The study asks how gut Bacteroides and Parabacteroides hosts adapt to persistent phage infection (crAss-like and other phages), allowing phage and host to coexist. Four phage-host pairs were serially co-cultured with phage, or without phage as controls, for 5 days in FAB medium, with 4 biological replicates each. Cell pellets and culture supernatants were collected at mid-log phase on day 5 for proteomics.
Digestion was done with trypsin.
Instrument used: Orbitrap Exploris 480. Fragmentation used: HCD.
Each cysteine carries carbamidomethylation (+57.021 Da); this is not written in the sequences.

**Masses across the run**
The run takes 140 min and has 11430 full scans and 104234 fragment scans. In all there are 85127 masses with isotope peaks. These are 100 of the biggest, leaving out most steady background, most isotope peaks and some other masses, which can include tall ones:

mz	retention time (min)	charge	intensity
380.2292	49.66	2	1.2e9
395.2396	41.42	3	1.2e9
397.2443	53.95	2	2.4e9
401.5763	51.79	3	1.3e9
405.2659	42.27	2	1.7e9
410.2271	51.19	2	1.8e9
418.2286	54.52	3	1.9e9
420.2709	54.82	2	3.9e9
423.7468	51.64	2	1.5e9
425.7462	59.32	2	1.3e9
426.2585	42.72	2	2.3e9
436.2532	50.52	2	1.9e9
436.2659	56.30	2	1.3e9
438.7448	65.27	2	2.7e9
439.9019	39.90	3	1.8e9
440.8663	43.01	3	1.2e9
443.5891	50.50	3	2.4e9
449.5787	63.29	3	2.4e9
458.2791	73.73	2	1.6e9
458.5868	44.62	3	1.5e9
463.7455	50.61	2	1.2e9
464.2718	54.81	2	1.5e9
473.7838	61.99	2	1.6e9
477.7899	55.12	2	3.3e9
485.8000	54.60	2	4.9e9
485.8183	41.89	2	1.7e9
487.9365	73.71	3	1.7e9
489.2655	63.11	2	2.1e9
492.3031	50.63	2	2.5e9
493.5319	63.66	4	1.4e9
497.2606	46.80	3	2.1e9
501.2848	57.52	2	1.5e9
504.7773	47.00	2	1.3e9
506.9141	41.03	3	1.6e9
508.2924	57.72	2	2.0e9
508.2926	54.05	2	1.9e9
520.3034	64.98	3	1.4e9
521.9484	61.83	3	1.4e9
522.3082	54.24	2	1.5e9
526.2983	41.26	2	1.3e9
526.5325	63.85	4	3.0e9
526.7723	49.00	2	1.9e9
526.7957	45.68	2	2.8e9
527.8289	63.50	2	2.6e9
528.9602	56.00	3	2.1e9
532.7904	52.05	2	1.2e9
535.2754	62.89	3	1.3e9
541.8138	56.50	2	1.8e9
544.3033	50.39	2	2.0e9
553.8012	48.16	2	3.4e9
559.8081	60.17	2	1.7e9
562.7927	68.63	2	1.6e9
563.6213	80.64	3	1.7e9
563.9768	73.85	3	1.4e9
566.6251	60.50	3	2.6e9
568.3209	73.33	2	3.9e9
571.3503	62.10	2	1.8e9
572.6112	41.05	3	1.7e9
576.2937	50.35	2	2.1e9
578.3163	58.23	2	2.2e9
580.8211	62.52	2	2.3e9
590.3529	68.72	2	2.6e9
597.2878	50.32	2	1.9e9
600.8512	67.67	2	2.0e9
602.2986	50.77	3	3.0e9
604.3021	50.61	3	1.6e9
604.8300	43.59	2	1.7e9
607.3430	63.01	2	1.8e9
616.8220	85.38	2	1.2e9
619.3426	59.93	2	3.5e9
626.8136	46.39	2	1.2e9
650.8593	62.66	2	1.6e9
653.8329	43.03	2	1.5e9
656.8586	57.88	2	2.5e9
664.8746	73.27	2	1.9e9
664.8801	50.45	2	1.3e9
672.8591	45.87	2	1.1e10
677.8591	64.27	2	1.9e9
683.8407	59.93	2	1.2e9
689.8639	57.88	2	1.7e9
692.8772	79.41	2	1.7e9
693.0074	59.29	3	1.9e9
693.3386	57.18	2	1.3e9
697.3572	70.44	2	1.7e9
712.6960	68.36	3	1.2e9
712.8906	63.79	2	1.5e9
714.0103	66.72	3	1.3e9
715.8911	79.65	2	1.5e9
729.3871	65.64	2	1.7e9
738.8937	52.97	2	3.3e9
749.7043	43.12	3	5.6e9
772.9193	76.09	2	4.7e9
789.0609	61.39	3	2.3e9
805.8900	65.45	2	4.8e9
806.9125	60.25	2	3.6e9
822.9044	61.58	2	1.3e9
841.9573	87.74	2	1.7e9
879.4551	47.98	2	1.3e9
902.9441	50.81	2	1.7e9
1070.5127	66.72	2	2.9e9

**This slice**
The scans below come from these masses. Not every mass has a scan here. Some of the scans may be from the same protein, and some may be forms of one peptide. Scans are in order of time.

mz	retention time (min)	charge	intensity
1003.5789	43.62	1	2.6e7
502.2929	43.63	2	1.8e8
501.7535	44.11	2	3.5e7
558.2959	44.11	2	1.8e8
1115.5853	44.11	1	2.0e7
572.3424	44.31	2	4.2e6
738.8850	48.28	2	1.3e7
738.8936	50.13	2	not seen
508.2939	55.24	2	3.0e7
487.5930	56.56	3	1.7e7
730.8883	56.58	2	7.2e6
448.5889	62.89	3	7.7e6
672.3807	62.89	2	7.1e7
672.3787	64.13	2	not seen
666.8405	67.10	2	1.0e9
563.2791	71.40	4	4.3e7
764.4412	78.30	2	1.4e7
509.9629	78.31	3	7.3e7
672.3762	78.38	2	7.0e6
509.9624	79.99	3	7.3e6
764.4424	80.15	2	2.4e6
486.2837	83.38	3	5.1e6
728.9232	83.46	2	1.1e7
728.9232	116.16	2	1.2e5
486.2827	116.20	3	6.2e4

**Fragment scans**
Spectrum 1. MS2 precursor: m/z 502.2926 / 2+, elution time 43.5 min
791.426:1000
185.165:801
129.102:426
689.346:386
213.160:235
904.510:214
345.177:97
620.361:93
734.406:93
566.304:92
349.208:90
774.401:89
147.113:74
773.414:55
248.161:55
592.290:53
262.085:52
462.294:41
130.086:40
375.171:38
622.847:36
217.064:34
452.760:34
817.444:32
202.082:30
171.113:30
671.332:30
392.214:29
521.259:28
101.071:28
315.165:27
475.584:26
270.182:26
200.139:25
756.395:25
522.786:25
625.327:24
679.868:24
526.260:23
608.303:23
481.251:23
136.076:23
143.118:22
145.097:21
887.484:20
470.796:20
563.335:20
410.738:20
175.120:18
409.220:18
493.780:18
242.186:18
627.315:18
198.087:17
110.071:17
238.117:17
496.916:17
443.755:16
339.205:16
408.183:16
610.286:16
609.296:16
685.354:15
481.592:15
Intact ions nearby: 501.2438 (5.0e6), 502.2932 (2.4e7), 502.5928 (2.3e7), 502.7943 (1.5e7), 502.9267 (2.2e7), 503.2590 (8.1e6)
Fragment matches: y1 at 147.11, y2 at 248.16, y3 at 349.21, y4 at 462.29, y5 at 563.34, y6 at 620.36, y7 at 734.41, y8 at 791.43, y9 at 904.51, y9^2 at 452.76, b2 at 213.16, b3 at 270.18, y1-H2O at 129.10, y1-NH3 at 130.09, y8-H2O at 773.41, y8-NH3 at 774.40, y9-NH3 at 887.48, y9-H2O^2 at 443.76, a2 at 185.17, a3 at 242.19, precursor-NH3^2 at 493.78, internal-LG-CO at 143.12, internal-LG at 171.11
Matches:
  VLGNGTLTTK: high
Further peaks fit a co-eluting peptide: M(ox)NLSNLKPAEGSTK/3 at m/z 502.59, with b2 at 262.09, b3 at 375.17, y4 at 392.21, y5 at 521.26, y6 at 592.29, y7 at 689.35, y8 at 817.44

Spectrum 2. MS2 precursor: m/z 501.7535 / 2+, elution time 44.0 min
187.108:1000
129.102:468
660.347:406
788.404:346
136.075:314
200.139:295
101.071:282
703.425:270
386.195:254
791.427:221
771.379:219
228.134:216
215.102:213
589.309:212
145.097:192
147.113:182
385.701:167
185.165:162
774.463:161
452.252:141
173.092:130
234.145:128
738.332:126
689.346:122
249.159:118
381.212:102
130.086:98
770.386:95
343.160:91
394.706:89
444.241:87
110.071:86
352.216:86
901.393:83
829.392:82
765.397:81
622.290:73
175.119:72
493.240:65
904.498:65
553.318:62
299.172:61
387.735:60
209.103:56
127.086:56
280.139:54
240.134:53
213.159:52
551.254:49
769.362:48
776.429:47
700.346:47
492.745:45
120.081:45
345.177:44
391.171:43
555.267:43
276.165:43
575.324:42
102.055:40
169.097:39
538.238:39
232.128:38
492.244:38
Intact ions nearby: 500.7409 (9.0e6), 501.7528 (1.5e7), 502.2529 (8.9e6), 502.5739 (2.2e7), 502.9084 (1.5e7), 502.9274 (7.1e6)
Fragment matches: y1 at 147.11, y2 at 234.15, y3 at 381.21, y4 at 452.25, y5 at 589.31, y6 at 660.35, y7 at 788.40, y7^2 at 394.71, y8^2 at 444.24, b2 at 215.10, b3 at 343.16, b5 at 551.25, b6 at 622.29, b7 at 769.36, y1-H2O at 129.10, y1-NH3 at 130.09, y7-H2O at 770.39, y7-NH3 at 771.38, y7-H2O^2 at 385.70, y7-NH3^2 at 386.20, a2 at 187.11, precursor-H2O^2 at 492.75, precursor-NH3^2 at 493.24, internal-VQ-CO at 200.14, internal-AH at 209.10, internal-VQ at 228.13, internal-AHA at 280.14, internal-VQA at 299.17, Q immonium at 101.07, H immonium at 110.07, F immonium at 120.08
Matches:
  DVQAHAFSK: high

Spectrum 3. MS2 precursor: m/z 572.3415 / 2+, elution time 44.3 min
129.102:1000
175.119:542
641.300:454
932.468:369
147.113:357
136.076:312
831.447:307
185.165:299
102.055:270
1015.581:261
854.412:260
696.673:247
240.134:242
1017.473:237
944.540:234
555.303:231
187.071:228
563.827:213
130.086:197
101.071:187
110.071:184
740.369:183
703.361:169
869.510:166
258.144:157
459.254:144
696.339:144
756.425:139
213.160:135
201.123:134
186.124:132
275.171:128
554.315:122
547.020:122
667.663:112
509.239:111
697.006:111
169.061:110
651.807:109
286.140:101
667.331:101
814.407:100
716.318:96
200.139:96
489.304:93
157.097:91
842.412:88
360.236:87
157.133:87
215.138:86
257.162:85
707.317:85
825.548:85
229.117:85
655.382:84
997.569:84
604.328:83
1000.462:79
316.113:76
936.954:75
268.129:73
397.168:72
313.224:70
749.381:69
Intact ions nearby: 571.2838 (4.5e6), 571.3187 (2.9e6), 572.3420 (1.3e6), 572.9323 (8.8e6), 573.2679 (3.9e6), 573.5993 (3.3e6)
Fragment matches: y1 at 147.11, y2 at 275.17, y4 at 489.30, y5 at 604.33, y8 at 944.54, y9 at 1015.58, b2 at 200.14, b3 at 313.22, b6 at 655.38, b7 at 756.43, b8 at 869.51, b9 at 997.57, y1-H2O at 129.10, y1-NH3 at 130.09, y2-H2O at 257.16, y2-NH3 at 258.14, precursor-NH3^2 at 563.83, Q immonium at 101.07
Matches:
  KAINLDTIQK: high

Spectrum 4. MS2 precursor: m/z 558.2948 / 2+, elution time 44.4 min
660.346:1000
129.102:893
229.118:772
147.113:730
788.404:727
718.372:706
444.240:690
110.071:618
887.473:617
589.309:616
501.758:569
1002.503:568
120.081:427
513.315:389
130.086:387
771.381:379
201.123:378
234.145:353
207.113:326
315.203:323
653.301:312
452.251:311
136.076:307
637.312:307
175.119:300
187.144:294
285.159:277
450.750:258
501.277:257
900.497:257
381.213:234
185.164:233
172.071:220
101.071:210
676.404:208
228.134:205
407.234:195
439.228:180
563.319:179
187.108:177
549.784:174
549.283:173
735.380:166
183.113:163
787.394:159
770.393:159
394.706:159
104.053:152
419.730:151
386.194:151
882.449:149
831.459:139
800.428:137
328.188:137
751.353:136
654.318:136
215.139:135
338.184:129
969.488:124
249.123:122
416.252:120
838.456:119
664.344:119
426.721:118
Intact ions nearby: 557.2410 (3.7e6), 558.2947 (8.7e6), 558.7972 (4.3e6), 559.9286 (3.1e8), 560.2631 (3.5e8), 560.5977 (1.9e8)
Relative to scan 2, this peptide measures about 113.08 Da heavier. The two peak together, so the shorter may have broken off the longer in the ion source. Recurring here: scan 2's y2, y3, y4, y5, y6, y7, y7^2 and y8^2. Shifted by that mass: scan 2's b2 to 328.19 (b3 here), b5 to 664.34 (b6 here), b6 to 735.38 (b7 here), b7 to 882.45 (b8 here).
Fragment matches: y1 at 147.11, y2 at 234.15, y3 at 381.21, y4 at 452.25, y5 at 589.31, y6 at 660.35, y7 at 788.40, y7^2 at 394.71, y8 at 887.47, y8^2 at 444.24, y9 at 1002.50, y9^2 at 501.76, b2 at 229.12, b3 at 328.19, b6 at 664.34, b7 at 735.38, b8 at 882.45, y1-H2O at 129.10, y1-NH3 at 130.09, y7-H2O at 770.39, y7-NH3 at 771.38, y7-NH3^2 at 386.19, a2 at 201.12, precursor-NH3^2 at 549.78, internal-VQ at 228.13, Q immonium at 101.07, H immonium at 110.07, F immonium at 120.08
Matches:
  LDVQAHAFSK: high
Further peaks fit a co-eluting peptide: ITSHIFTPAK/2 at m/z 557.82, with b2 at 215.14, y3 at 315.20, y4 at 416.25, b4 at 439.23, y5 at 563.32, y6 at 676.40, b7 at 800.43, y8 at 900.50

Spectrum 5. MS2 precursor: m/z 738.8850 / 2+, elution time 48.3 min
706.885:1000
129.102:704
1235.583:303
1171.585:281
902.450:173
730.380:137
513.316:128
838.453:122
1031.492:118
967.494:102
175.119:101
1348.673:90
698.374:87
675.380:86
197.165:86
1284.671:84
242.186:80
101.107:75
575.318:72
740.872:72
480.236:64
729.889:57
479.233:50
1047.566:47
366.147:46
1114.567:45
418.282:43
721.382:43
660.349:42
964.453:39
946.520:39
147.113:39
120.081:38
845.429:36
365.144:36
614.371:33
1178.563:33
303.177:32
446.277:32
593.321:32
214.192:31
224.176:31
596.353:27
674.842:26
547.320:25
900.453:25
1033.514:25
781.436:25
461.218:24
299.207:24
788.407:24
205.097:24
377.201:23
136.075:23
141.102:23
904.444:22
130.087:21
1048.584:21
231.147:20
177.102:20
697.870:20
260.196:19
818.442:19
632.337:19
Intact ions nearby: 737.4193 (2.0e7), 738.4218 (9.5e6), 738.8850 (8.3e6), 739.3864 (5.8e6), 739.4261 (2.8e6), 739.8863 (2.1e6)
Fragment matches: y1 at 175.12, y2 at 303.18, y4 at 513.32, y5 at 660.35, y6 at 788.41, y7 at 845.43, y8 at 902.45, y9 at 1031.49, y10 at 1178.56, y11 at 1235.58, y12 at 1348.67, y12^2 at 674.84, b2 at 242.19, b3 at 299.21, b4 at 446.28, b5 at 575.32, b6 at 632.34, b9 at 964.45, y5-CH4SO at 596.35, y7-CH4SO at 781.44, y8-CH4SO at 838.45, y9-CH4SO at 967.49, y10-CH4SO at 1114.57, y11-CH4SO at 1171.59, y12-CH4SO at 1284.67, b2-H2O at 224.18, b9-CH4SO at 900.45, a1 at 101.11, a2 at 214.19, a4 at 418.28, a5 at 547.32, precursor-CH4SO^2 at 706.89, F immonium at 120.08
Matches:
  KIGFEGGQM(ox)PLQR: medium
  KIGFEGGQM(ox)PIQR: very low
I/L variants: identical fragment masses.

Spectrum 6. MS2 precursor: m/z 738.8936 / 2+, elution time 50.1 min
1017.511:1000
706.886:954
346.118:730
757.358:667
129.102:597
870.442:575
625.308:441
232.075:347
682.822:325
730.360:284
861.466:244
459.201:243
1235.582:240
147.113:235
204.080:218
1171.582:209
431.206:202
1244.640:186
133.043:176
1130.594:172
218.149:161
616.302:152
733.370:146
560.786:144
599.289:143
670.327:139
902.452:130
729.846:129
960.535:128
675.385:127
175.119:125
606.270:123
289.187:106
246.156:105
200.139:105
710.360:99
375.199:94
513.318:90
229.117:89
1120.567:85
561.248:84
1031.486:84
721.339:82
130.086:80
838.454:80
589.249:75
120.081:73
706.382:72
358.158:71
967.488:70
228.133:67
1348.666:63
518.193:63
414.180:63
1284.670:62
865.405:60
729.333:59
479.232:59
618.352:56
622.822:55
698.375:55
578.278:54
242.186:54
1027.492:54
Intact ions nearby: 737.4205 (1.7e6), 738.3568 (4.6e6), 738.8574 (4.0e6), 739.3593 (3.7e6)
Fragment matches: y1 at 175.12, y4 at 513.32, y8 at 902.45, y9 at 1031.49, y11 at 1235.58, y12 at 1348.67, b2 at 242.19, y8-CH4SO at 838.45, y9-CH4SO at 967.49, y11-CH4SO at 1171.58, y12-CH4SO at 1284.67, precursor-CH4SO^2 at 706.89, F immonium at 120.08
Matches:
  KIGFEGGQM(ox)PLQR: low
  KIGFEGGQM(ox)PIQR: very low
I/L variants: identical fragment masses.

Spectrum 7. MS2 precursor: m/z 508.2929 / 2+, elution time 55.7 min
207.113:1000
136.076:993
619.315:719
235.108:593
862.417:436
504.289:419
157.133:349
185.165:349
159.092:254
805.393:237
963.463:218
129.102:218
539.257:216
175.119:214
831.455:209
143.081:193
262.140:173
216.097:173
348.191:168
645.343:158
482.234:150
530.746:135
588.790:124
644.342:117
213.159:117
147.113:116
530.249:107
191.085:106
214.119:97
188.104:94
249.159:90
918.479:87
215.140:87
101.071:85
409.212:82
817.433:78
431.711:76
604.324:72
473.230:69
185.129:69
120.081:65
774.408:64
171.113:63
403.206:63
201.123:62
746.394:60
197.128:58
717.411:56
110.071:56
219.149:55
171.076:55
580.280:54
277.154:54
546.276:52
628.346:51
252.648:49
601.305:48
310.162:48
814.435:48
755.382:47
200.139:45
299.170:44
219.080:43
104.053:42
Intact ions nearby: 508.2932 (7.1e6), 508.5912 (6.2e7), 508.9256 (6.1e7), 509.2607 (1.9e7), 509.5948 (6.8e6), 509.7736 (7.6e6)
Against scan 3, this peptide measures about 128.10 Da lighter. The peaks in common include that scan's y1 and y5. Shifted by that mass: that scan's b3 to 185.13 (b2 here).
Fragment matches: y1 at 147.11, y5 at 604.32, y6 at 717.41, y7 at 831.46, b2 at 185.13, b3 at 299.17, y1-H2O at 129.10, y7-NH3 at 814.44, a2 at 157.13, Q immonium at 101.07
Matches:
  AINLDTIQK: fairly high

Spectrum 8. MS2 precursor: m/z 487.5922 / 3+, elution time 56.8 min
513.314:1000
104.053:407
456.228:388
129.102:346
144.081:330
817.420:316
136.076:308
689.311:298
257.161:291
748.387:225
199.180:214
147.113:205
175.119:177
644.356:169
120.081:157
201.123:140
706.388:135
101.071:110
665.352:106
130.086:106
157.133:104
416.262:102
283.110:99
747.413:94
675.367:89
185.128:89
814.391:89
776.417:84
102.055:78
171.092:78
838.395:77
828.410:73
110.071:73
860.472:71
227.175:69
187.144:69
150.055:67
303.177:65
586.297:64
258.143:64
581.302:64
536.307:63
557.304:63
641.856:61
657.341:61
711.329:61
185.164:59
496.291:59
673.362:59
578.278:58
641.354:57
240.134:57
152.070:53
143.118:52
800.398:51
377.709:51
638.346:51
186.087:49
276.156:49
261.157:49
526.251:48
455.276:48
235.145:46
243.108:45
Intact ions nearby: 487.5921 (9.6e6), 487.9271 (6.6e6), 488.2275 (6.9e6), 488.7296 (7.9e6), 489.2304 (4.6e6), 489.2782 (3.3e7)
Fragment matches: y1 at 175.12, y2 at 303.18, y3 at 416.26, y4 at 513.31, y4^2 at 257.16, y5 at 644.36, b8 at 817.42, y4-NH3 at 496.29, b5-H2O at 557.30, b8-NH3 at 800.40, internal-GGQ at 243.11, Q immonium at 101.07, E immonium at 102.06, M immonium at 104.05, F immonium at 120.08
Matches:
  KIGFEGGQMPLQR: medium
  KIGFEGGQMPIQR: very low
I/L variants: identical fragment masses.

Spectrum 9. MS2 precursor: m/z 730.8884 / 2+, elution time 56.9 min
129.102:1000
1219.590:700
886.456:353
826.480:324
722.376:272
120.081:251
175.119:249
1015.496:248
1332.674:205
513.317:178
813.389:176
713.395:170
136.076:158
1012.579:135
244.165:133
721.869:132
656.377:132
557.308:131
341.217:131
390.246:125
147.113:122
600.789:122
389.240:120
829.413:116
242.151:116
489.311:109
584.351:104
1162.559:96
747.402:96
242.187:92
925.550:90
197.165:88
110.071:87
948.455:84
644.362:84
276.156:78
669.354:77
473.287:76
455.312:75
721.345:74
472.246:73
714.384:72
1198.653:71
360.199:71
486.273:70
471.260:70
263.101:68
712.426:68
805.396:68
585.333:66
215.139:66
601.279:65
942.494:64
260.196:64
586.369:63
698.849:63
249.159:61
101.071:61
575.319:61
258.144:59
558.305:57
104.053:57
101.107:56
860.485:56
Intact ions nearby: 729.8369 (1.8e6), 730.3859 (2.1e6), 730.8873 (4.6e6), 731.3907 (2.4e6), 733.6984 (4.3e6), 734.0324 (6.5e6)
Fragment matches: y1 at 175.12, y4 at 513.32, y5 at 644.36, y8 at 886.46, y9 at 1015.50, y10 at 1162.56, y11 at 1219.59, y12 at 1332.67, b2 at 242.19, b5 at 575.32, b9 at 948.46, b5-H2O at 557.31, a1 at 101.11, precursor-NH3^2 at 722.38, Q immonium at 101.07, M immonium at 104.05, F immonium at 120.08
Matches:
  KIGFEGGQMPLQR: medium
  KIGFEGGQMPIQR: very low
I/L variants: identical fragment masses.
Further peaks fit a co-eluting peptide: FNGQSVGIVANQPK/2 at m/z 729.88, with y1 at 147.11, y2 at 244.17, y6 at 656.38, y8 at 826.48, y9 at 925.55, y10 at 1012.58

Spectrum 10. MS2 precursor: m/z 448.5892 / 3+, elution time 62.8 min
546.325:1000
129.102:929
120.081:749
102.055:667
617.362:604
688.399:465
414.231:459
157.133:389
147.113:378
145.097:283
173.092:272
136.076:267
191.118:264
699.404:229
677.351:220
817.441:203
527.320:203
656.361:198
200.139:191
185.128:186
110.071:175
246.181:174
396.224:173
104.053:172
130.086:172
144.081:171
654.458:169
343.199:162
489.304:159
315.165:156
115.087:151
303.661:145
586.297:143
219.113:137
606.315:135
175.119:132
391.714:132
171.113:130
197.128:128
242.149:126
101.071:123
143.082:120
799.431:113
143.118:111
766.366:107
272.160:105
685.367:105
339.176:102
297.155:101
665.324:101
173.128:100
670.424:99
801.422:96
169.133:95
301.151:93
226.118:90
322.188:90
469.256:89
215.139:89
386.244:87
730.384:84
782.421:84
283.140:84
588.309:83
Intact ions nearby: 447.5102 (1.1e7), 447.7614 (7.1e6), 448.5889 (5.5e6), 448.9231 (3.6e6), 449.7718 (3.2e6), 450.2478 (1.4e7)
Fragment matches: y1 at 147.11, y2 at 246.18, y3^2 at 173.13, y5 at 489.30, y6 at 546.33, y7 at 617.36, y8 at 688.40, y9 at 817.44, b2 at 173.09, b3 at 272.16, b4 at 343.20, b5 at 414.23, b6 at 527.32, b7 at 656.36, y1-H2O at 129.10, y1-NH3 at 130.09, y9-H2O at 799.43, b5-H2O at 396.22, a2 at 145.10, internal-AVA at 242.15, internal-GGSV at 301.15, E immonium at 102.06
Matches:
  TAVAAIEAAGGSVVK: high

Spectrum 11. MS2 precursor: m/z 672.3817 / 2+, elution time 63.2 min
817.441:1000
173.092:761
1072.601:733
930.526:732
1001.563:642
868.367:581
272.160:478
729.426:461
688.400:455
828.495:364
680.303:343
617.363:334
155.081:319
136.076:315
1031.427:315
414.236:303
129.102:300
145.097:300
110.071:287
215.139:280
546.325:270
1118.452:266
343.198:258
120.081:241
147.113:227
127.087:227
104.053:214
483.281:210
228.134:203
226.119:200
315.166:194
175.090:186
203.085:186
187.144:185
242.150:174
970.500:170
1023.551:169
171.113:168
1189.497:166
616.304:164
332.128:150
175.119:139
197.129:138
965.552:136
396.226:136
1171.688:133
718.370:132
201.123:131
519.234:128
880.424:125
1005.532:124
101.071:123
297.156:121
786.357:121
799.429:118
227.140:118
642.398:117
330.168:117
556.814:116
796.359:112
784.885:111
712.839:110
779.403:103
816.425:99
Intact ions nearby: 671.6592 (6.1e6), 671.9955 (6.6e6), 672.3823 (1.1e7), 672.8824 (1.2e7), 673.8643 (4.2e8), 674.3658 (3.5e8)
The same neutral mass as scan 10, at another charge and at about the same time. The peaks in common include scan 10's b3, b4, b5, y1, y6, y7, y8 and y9.
Fragment matches: y1 at 147.11, y6 at 546.33, y7 at 617.36, y8 at 688.40, y9 at 817.44, y10 at 930.53, y11 at 1001.56, y12 at 1072.60, b2 at 173.09, b3 at 272.16, b4 at 343.20, b5 at 414.24, y1-H2O at 129.10, y9-H2O at 799.43, b2-H2O at 155.08, b5-H2O at 396.23, a2 at 145.10, internal-AV at 171.11, internal-AVA at 242.15
Matches:
  TAVAAIEAAGGSVVK: high

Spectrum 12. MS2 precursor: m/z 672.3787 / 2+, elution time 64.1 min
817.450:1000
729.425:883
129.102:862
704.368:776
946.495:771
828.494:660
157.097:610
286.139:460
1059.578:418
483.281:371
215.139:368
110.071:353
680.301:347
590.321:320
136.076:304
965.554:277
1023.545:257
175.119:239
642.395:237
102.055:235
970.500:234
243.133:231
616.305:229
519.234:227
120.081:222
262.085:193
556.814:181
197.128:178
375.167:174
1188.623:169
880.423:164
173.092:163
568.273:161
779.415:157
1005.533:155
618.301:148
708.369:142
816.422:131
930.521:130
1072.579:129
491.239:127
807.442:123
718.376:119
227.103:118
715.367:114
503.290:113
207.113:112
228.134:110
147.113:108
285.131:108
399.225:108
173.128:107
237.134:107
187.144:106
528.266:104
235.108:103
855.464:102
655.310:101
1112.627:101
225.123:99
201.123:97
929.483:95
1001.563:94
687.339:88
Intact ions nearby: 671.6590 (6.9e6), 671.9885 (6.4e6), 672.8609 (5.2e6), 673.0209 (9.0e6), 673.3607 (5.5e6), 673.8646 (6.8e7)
The same neutral mass as scan 10, in a different charge state. Shared peaks include scan 10's b2, y1 and y9.
Fragment matches: y1 at 147.11, y9 at 817.45, y10 at 930.52, y11 at 1001.56, y12 at 1072.58, b2 at 173.09, b10 at 855.46, y1-H2O at 129.10, E immonium at 102.06
Matches:
  TAVAAIEAAGGSVVK: fairly high
Further peaks fit a co-eluting peptide: GVELEINSTNIR/2 at m/z 672.86, with b2 at 157.10, y1 at 175.12, b3 at 286.14, b4 at 399.23, y4 at 503.29, b5 at 528.27, y5 at 590.32, y6 at 704.37, y8 at 946.50, y9 at 1059.58, y10 at 1188.62

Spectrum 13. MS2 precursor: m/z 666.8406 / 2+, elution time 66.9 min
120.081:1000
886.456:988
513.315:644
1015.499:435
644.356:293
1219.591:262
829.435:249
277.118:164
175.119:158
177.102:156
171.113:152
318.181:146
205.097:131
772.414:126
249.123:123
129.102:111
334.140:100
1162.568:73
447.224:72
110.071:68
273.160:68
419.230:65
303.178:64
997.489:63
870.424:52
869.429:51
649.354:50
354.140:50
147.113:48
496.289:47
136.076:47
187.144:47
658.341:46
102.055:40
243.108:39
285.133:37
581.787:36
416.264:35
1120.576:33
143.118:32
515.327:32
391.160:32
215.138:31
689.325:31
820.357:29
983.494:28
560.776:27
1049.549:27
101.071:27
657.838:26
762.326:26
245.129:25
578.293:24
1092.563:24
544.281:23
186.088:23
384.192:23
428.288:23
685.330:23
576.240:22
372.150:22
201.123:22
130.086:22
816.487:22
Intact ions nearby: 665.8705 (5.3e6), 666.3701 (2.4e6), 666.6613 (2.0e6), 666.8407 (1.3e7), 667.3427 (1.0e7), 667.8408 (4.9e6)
Fragment matches: y1 at 175.12, y2 at 303.18, y3 at 416.26, y4 at 513.32, y5 at 644.36, y6 at 772.41, y7 at 829.44, y8 at 886.46, y9 at 1015.50, y10 at 1162.57, y10^2 at 581.79, y11 at 1219.59, b2 at 171.11, b3 at 318.18, b4 at 447.22, b7 at 689.33, y4-NH3 at 496.29, y8-NH3 at 869.43, y9-H2O at 997.49, a2 at 143.12, a4 at 419.23, precursor-H2O^2 at 657.84, internal-GF-CO at 177.10, internal-GQ at 186.09, internal-GF at 205.10, internal-GGQ at 243.11, internal-FE-CO at 249.12, internal-FE at 277.12, internal-GFE at 334.14, internal-EGGQ at 372.15, internal-GFEG at 391.16, Q immonium at 101.07, E immonium at 102.06, F immonium at 120.08
Matches:
  IGFEGGQMPLQR: medium
  IGFEGGQMPIQR: very low
I/L variants: identical fragment masses.

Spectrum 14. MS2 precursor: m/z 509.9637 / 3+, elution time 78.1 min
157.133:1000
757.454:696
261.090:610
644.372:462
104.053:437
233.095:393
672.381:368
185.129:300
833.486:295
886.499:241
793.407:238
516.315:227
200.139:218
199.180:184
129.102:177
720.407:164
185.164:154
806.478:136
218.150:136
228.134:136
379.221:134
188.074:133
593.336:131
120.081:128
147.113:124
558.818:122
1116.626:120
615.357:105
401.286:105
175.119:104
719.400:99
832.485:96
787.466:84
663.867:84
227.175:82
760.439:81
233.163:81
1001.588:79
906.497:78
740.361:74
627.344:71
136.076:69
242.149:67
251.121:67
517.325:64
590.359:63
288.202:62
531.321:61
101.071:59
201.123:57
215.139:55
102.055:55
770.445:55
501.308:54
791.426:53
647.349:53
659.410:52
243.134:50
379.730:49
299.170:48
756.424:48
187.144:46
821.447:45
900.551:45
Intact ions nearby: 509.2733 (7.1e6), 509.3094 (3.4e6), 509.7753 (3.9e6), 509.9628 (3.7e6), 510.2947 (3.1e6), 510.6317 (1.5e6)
Compared with scan 7, this peptide measures about 512.30 Da heavier. Shared peaks include that scan's b2, b3 and y1. Moved by the same mass: that scan's y5 to 1116.63 (y10 here).
Fragment matches: y1 at 147.11, y2 at 218.15, y6 at 659.41, y7 at 787.47, y8 at 900.55, y9^2 at 501.31, y10 at 1116.63, y10^2 at 558.82, y11^2 at 615.36, y12^2 at 672.38, b2 at 185.13, b3 at 299.17, y1-H2O at 129.10, y2-H2O at 200.14, y2-NH3 at 201.12, y7-NH3 at 770.45, y12-NH3^2 at 663.87, y13-NH3^2 at 720.41, b12-NH3^2 at 647.35, a2 at 157.13, Q immonium at 101.07, E immonium at 102.06
Matches:
  AINLDTIQKLAEAK: high
Further peaks fit a co-eluting peptide: MEIQDILR/2 at m/z 509.27, with y1 at 175.12, b2 at 261.09, y2 at 288.20, y3 at 401.29, y4 at 516.32, y5 at 644.37, y6 at 757.45, y7 at 886.50

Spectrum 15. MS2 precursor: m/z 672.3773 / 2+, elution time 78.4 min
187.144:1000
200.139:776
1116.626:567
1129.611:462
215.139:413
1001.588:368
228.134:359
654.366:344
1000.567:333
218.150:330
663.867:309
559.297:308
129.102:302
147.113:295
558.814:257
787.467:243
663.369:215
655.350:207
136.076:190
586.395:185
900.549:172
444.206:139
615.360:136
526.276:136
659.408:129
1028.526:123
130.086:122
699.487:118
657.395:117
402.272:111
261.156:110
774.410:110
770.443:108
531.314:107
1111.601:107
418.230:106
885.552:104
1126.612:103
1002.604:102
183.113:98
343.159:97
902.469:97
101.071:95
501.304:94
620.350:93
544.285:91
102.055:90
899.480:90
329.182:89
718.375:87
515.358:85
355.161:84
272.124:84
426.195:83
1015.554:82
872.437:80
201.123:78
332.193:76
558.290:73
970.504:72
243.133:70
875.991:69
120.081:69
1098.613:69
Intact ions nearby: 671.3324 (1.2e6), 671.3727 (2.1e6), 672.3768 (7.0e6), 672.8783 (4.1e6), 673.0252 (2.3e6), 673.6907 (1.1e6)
Compared with scan 14, this peptide measures about 184.13 Da lighter. Recurring here: that scan's y2, y6, y7, y8, y9^2, y10, y10^2 and y11^2.
Fragment matches: y1 at 147.11, y2 at 218.15, y4 at 418.23, y5 at 531.31, y6 at 659.41, y7 at 787.47, y8 at 900.55, y9^2 at 501.30, y10 at 1116.63, y10^2 at 558.81, y11^2 at 615.36, b2 at 228.13, b3 at 343.16, b4 at 444.21, b10 at 1126.61, y1-H2O at 129.10, y1-NH3 at 130.09, y2-NH3 at 201.12, y3-H2O at 329.18, y7-NH3 at 770.44, y10-H2O at 1098.61, b4-H2O at 426.20, a2 at 200.14, precursor-H2O^2 at 663.37, precursor-NH3^2 at 663.87, internal-TI-CO at 187.14, internal-TI at 215.14, internal-AEA at 272.12, Q immonium at 101.07, E immonium at 102.06
Matches:
  NLDTIQKLAEAK: high

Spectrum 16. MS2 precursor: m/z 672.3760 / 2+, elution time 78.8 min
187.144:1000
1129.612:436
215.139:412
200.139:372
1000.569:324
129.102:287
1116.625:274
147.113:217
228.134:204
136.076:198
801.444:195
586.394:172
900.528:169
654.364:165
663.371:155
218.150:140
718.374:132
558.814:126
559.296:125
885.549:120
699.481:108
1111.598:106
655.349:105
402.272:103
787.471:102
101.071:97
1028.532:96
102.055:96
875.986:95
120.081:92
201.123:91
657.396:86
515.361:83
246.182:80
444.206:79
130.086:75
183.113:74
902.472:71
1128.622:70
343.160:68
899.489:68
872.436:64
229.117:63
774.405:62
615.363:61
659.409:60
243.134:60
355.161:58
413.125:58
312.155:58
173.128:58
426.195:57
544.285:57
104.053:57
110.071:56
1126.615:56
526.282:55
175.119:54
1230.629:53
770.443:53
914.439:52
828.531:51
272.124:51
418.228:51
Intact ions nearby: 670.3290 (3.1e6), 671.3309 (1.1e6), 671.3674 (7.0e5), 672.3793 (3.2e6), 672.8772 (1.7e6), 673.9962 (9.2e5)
The same precursor as scan 15 and at about the same time. The peaks in common include scan 15's y1, y2, y4, y6, y7, y10, y10^2 and y11^2.
Fragment matches: y1 at 147.11, y2 at 218.15, y4 at 418.23, y6 at 659.41, y7 at 787.47, y10 at 1116.63, y10^2 at 558.81, y11^2 at 615.36, b2 at 228.13, b3 at 343.16, b4 at 444.21, b10 at 1126.62, y1-H2O at 129.10, y1-NH3 at 130.09, y2-NH3 at 201.12, y7-NH3 at 770.44, b4-H2O at 426.20, a2 at 200.14, precursor-H2O^2 at 663.37, internal-AEA at 272.12, Q immonium at 101.07, E immonium at 102.06
Matches:
  NLDTIQKLAEAK: high

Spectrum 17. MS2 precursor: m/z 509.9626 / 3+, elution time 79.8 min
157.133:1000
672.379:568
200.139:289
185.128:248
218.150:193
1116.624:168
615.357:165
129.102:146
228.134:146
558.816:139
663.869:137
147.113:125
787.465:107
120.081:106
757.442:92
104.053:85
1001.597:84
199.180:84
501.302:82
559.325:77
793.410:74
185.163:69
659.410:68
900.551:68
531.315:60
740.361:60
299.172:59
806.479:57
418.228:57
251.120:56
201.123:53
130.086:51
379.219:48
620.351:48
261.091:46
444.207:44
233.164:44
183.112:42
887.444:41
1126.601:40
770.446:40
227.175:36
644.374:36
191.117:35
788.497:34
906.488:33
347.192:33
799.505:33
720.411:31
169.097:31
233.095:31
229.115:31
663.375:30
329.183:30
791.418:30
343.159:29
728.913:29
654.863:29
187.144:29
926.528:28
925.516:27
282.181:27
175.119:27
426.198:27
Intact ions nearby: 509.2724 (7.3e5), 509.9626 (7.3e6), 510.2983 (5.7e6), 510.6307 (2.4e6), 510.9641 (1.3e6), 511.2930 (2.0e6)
The same precursor as scan 14, but 2 min later. The peaks in common include that scan's y6, y7, y8, y9^2, y10, y10^2, y11^2 and y12^2.
Fragment matches: y1 at 147.11, y2 at 218.15, y3 at 347.19, y4 at 418.23, y5 at 531.32, y6 at 659.41, y7 at 787.47, y8 at 900.55, y9 at 1001.60, y9^2 at 501.30, y10 at 1116.62, y10^2 at 558.82, y11^2 at 615.36, y12^2 at 672.38, b2 at 185.13, b3 at 299.17, y1-H2O at 129.10, y1-NH3 at 130.09, y2-H2O at 200.14, y2-NH3 at 201.12, y3-H2O at 329.18, y7-NH3 at 770.45, y12-H2O^2 at 663.38, y12-NH3^2 at 663.87, y13-NH3^2 at 720.41, a2 at 157.13, internal-IN at 228.13, internal-NLD at 343.16, internal-NLDT at 444.21
Matches:
  AINLDTIQKLAEAK: high

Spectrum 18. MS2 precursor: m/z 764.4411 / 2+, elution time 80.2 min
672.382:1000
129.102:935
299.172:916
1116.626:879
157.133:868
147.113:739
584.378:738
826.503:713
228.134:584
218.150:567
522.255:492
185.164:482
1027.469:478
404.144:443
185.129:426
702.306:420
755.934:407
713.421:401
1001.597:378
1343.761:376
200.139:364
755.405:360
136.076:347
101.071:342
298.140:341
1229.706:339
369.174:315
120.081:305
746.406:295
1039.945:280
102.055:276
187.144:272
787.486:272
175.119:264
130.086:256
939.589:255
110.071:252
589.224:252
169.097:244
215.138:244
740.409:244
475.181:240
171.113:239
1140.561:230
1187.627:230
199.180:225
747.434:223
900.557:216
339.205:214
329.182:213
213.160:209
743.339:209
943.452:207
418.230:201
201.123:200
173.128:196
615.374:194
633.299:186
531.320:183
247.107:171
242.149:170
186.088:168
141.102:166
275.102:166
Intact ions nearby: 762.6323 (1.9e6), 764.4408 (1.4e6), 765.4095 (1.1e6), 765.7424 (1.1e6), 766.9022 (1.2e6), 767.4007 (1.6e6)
Same neutral mass as scan 14, in a different charge state, but 2 min later. Recurring here: that scan's b2, b3, y1, y2, y8, y10 and y12^2.
Fragment matches: y1 at 147.11, y2 at 218.15, y4 at 418.23, y5 at 531.32, y8 at 900.56, y9 at 1001.60, y10 at 1116.63, y11 at 1229.71, y12 at 1343.76, y12^2 at 672.38, b2 at 185.13, b3 at 299.17, y1-H2O at 129.10, y1-NH3 at 130.09, y2-H2O at 200.14, y2-NH3 at 201.12, y3-H2O at 329.18, a2 at 157.13, precursor-NH3^2 at 755.93, Q immonium at 101.07, E immonium at 102.06
Matches:
  AINLDTIQKLAEAK: high

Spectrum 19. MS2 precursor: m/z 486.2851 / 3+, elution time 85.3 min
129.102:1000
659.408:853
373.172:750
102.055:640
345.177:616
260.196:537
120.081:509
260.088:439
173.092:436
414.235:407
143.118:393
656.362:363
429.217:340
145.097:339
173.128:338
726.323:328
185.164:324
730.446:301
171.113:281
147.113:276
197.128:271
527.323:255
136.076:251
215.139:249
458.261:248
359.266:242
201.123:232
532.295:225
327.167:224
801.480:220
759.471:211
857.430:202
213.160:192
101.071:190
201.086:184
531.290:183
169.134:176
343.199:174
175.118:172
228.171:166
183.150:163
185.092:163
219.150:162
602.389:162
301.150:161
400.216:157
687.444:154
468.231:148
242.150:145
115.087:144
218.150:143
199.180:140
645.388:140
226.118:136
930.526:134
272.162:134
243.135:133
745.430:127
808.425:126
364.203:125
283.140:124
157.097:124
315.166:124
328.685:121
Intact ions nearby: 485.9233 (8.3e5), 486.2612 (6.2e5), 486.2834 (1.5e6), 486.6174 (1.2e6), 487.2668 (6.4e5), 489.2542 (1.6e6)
Relative to scan 11, the neutral mass is about 113.08 Da heavier. The peaks in common include that scan's b2, b3, b4 and b5. Moved by the same mass: scan 11's y1 to 260.20 (y2 here), y6 to 659.41 (y7 here), y7 to 730.45 (y8 here), y8 to 801.48 (y9 here), y9 to 930.53 (y10 here).
Fragment matches: y2 at 260.20, y3 at 359.27, y6 at 602.39, y7 at 659.41, y8 at 730.45, y9 at 801.48, y10 at 930.53, b2 at 173.09, b3 at 272.16, b4 at 343.20, b5 at 414.24, b6 at 527.32, b7 at 656.36, a2 at 145.10, internal-AVA at 242.15, internal-GGSV at 301.15, E immonium at 102.06
Matches:
  TAVAAIEAAGGSVVKL: high

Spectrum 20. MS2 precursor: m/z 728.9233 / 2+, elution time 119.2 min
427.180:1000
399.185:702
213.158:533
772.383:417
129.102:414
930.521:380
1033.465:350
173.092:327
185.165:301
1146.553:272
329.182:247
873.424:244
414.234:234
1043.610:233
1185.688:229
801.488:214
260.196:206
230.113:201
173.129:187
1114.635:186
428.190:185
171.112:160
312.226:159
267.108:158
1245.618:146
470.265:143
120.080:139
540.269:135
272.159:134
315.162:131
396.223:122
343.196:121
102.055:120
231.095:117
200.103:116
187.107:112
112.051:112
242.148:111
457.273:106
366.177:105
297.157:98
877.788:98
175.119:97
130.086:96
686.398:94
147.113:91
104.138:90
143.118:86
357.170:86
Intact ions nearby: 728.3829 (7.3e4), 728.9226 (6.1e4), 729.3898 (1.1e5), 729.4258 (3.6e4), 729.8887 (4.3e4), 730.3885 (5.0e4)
The same neutral mass as scan 19, in a different charge state, but 34 min later. The peaks in common include scan 19's b2, b3, b4, b5, y2, y9 and y10.
Fragment matches: y2 at 260.20, y9 at 801.49, y10 at 930.52, y11 at 1043.61, y12 at 1114.64, y13 at 1185.69, b2 at 173.09, b3 at 272.16, b4 at 343.20, b5 at 414.23, b5-H2O at 396.22, internal-AAG at 200.10, internal-AVA at 242.15, E immonium at 102.06
Matches:
  TAVAAIEAAGGSVVKL: fairly high

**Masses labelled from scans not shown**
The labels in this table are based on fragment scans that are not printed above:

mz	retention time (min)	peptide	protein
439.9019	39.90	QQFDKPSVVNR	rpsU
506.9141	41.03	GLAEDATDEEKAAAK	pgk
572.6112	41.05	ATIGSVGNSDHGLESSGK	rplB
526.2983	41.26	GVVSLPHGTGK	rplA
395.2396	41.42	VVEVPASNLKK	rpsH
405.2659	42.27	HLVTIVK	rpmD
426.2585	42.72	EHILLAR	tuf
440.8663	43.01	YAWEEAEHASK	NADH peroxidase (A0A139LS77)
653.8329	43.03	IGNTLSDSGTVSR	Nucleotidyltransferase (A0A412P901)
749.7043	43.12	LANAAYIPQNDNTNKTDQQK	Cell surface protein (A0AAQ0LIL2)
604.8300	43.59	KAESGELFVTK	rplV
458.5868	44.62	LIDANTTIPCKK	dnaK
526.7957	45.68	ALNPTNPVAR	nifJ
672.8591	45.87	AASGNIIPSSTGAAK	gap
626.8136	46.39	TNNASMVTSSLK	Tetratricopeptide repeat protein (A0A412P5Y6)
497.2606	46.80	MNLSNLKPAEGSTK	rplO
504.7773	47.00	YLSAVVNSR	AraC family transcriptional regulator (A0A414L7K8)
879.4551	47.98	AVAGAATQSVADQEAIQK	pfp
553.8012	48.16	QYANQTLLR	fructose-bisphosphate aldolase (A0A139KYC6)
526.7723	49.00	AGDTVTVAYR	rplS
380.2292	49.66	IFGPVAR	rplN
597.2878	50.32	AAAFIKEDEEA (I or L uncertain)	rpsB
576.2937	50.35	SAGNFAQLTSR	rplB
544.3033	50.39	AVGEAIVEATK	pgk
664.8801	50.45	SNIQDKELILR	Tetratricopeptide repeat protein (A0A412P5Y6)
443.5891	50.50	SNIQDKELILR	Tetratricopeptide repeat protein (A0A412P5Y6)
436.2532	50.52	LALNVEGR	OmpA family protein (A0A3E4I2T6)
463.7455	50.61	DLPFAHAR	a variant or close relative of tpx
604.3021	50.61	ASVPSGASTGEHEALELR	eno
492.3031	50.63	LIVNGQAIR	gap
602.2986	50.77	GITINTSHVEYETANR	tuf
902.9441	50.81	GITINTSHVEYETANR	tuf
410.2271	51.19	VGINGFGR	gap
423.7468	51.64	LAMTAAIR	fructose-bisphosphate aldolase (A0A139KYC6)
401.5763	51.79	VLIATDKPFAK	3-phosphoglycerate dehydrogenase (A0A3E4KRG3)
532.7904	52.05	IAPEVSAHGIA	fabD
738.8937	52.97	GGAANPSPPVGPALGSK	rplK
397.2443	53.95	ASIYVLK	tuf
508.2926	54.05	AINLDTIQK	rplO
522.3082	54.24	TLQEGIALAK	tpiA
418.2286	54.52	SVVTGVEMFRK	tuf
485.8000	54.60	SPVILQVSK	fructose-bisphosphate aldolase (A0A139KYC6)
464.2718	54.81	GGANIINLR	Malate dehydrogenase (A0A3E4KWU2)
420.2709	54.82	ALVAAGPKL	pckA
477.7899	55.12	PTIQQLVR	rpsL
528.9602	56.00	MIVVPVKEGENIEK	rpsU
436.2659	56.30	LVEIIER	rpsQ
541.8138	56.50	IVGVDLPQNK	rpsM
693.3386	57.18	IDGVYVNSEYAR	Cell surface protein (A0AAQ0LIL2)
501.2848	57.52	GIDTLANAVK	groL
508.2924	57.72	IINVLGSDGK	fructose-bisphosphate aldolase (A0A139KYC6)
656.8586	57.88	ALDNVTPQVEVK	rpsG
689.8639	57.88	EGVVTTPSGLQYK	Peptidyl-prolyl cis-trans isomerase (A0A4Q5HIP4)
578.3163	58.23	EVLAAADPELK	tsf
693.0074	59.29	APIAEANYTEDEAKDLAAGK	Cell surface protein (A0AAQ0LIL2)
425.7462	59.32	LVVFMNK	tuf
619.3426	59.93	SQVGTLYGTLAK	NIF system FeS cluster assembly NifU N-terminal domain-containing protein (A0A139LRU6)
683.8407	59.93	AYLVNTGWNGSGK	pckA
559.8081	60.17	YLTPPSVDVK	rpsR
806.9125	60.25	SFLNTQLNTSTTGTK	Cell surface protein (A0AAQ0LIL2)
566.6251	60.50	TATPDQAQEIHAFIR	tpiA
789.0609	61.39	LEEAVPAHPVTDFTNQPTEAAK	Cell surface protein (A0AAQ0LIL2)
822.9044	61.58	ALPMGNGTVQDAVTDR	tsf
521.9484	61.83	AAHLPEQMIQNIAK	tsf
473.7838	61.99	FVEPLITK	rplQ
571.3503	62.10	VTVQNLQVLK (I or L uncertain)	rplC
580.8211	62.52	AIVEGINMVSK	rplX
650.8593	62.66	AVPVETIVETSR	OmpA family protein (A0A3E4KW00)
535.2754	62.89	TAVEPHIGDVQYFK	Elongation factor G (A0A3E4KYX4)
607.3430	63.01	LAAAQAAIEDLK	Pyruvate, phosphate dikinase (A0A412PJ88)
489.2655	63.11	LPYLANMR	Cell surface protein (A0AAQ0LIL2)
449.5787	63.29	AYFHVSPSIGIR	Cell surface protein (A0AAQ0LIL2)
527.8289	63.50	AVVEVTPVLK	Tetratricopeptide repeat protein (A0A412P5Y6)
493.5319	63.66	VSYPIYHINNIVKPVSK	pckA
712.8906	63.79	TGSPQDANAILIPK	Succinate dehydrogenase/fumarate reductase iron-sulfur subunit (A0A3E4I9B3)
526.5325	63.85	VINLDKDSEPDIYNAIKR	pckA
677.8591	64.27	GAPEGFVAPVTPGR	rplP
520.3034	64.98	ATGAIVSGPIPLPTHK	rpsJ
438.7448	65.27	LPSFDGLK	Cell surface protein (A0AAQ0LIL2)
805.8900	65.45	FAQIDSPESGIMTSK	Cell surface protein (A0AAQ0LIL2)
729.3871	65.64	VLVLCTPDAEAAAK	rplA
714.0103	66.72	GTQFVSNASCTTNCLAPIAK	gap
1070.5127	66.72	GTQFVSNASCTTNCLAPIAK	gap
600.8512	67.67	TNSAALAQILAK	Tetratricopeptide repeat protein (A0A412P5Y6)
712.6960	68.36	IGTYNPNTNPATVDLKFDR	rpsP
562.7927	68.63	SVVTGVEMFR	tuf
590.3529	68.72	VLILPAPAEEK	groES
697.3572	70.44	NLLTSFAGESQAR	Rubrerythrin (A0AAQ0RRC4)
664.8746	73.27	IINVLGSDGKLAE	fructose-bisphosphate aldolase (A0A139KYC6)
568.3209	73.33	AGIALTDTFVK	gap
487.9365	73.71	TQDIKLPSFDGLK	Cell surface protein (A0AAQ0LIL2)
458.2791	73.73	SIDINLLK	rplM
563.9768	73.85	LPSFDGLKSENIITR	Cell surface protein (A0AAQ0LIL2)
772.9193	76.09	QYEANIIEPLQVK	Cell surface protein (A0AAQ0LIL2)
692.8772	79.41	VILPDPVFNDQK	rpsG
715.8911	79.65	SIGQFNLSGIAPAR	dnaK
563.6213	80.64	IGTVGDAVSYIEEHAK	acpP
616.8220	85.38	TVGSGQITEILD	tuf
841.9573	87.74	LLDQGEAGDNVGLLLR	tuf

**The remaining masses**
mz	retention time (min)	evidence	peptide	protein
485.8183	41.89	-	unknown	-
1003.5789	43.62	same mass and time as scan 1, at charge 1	VLGNGTLTTK	rplO
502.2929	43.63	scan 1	VLGNGTLTTK	rplO
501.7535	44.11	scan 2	DVQAHAFSK	rplO
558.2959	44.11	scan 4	LDVQAHAFSK	rplO
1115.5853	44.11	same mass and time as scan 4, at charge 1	LDVQAHAFSK	rplO
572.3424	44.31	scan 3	KAINLDTIQK	rplO
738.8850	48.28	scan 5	KIGFEGGQM(ox)PLQR (I or L uncertain)	rplO
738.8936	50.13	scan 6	KIGFEGGQM(ox)PLQR (uncertain)	rplO, if the peptide is right
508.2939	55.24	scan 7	AINLDTIQK	rplO
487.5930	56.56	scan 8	KIGFEGGQMPLQR (I or L uncertain)	rplO
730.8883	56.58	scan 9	KIGFEGGQMPLQR (I or L uncertain)	rplO
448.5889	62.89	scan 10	TAVAAIEAAGGSVVK	rplO
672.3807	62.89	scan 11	TAVAAIEAAGGSVVK	rplO
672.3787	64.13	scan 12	TAVAAIEAAGGSVVK	rplO
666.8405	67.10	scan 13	IGFEGGQMPLQR (I or L uncertain)	rplO
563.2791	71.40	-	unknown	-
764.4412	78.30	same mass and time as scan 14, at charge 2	AINLDTIQKLAEAK	rplO
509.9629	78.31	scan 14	AINLDTIQKLAEAK	rplO
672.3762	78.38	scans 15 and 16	NLDTIQKLAEAK	rplO
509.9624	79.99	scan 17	AINLDTIQKLAEAK	rplO
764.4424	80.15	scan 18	AINLDTIQKLAEAK	rplO
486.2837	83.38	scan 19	TAVAAIEAAGGSVVKL	rplO
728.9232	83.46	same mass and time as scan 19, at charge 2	TAVAAIEAAGGSVVKL	rplO
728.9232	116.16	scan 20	TAVAAIEAAGGSVVKL	rplO
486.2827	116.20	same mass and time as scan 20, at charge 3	TAVAAIEAAGGSVVKL	rplO

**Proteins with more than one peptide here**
- Scans 1, 2, 3, 4, 5, 7, 8, 9, 10, 11, 12, 13, 14, 15, 16, 17, 18, 19 and 20: 11 peptides of Large ribosomal subunit protein uL15 (rplO, A0A139L2T5, Bacteroides intestinalis). These scans cover residues 47-59, 75-89 and 113-148 of its 148 residues. Scan 6 may belong here too.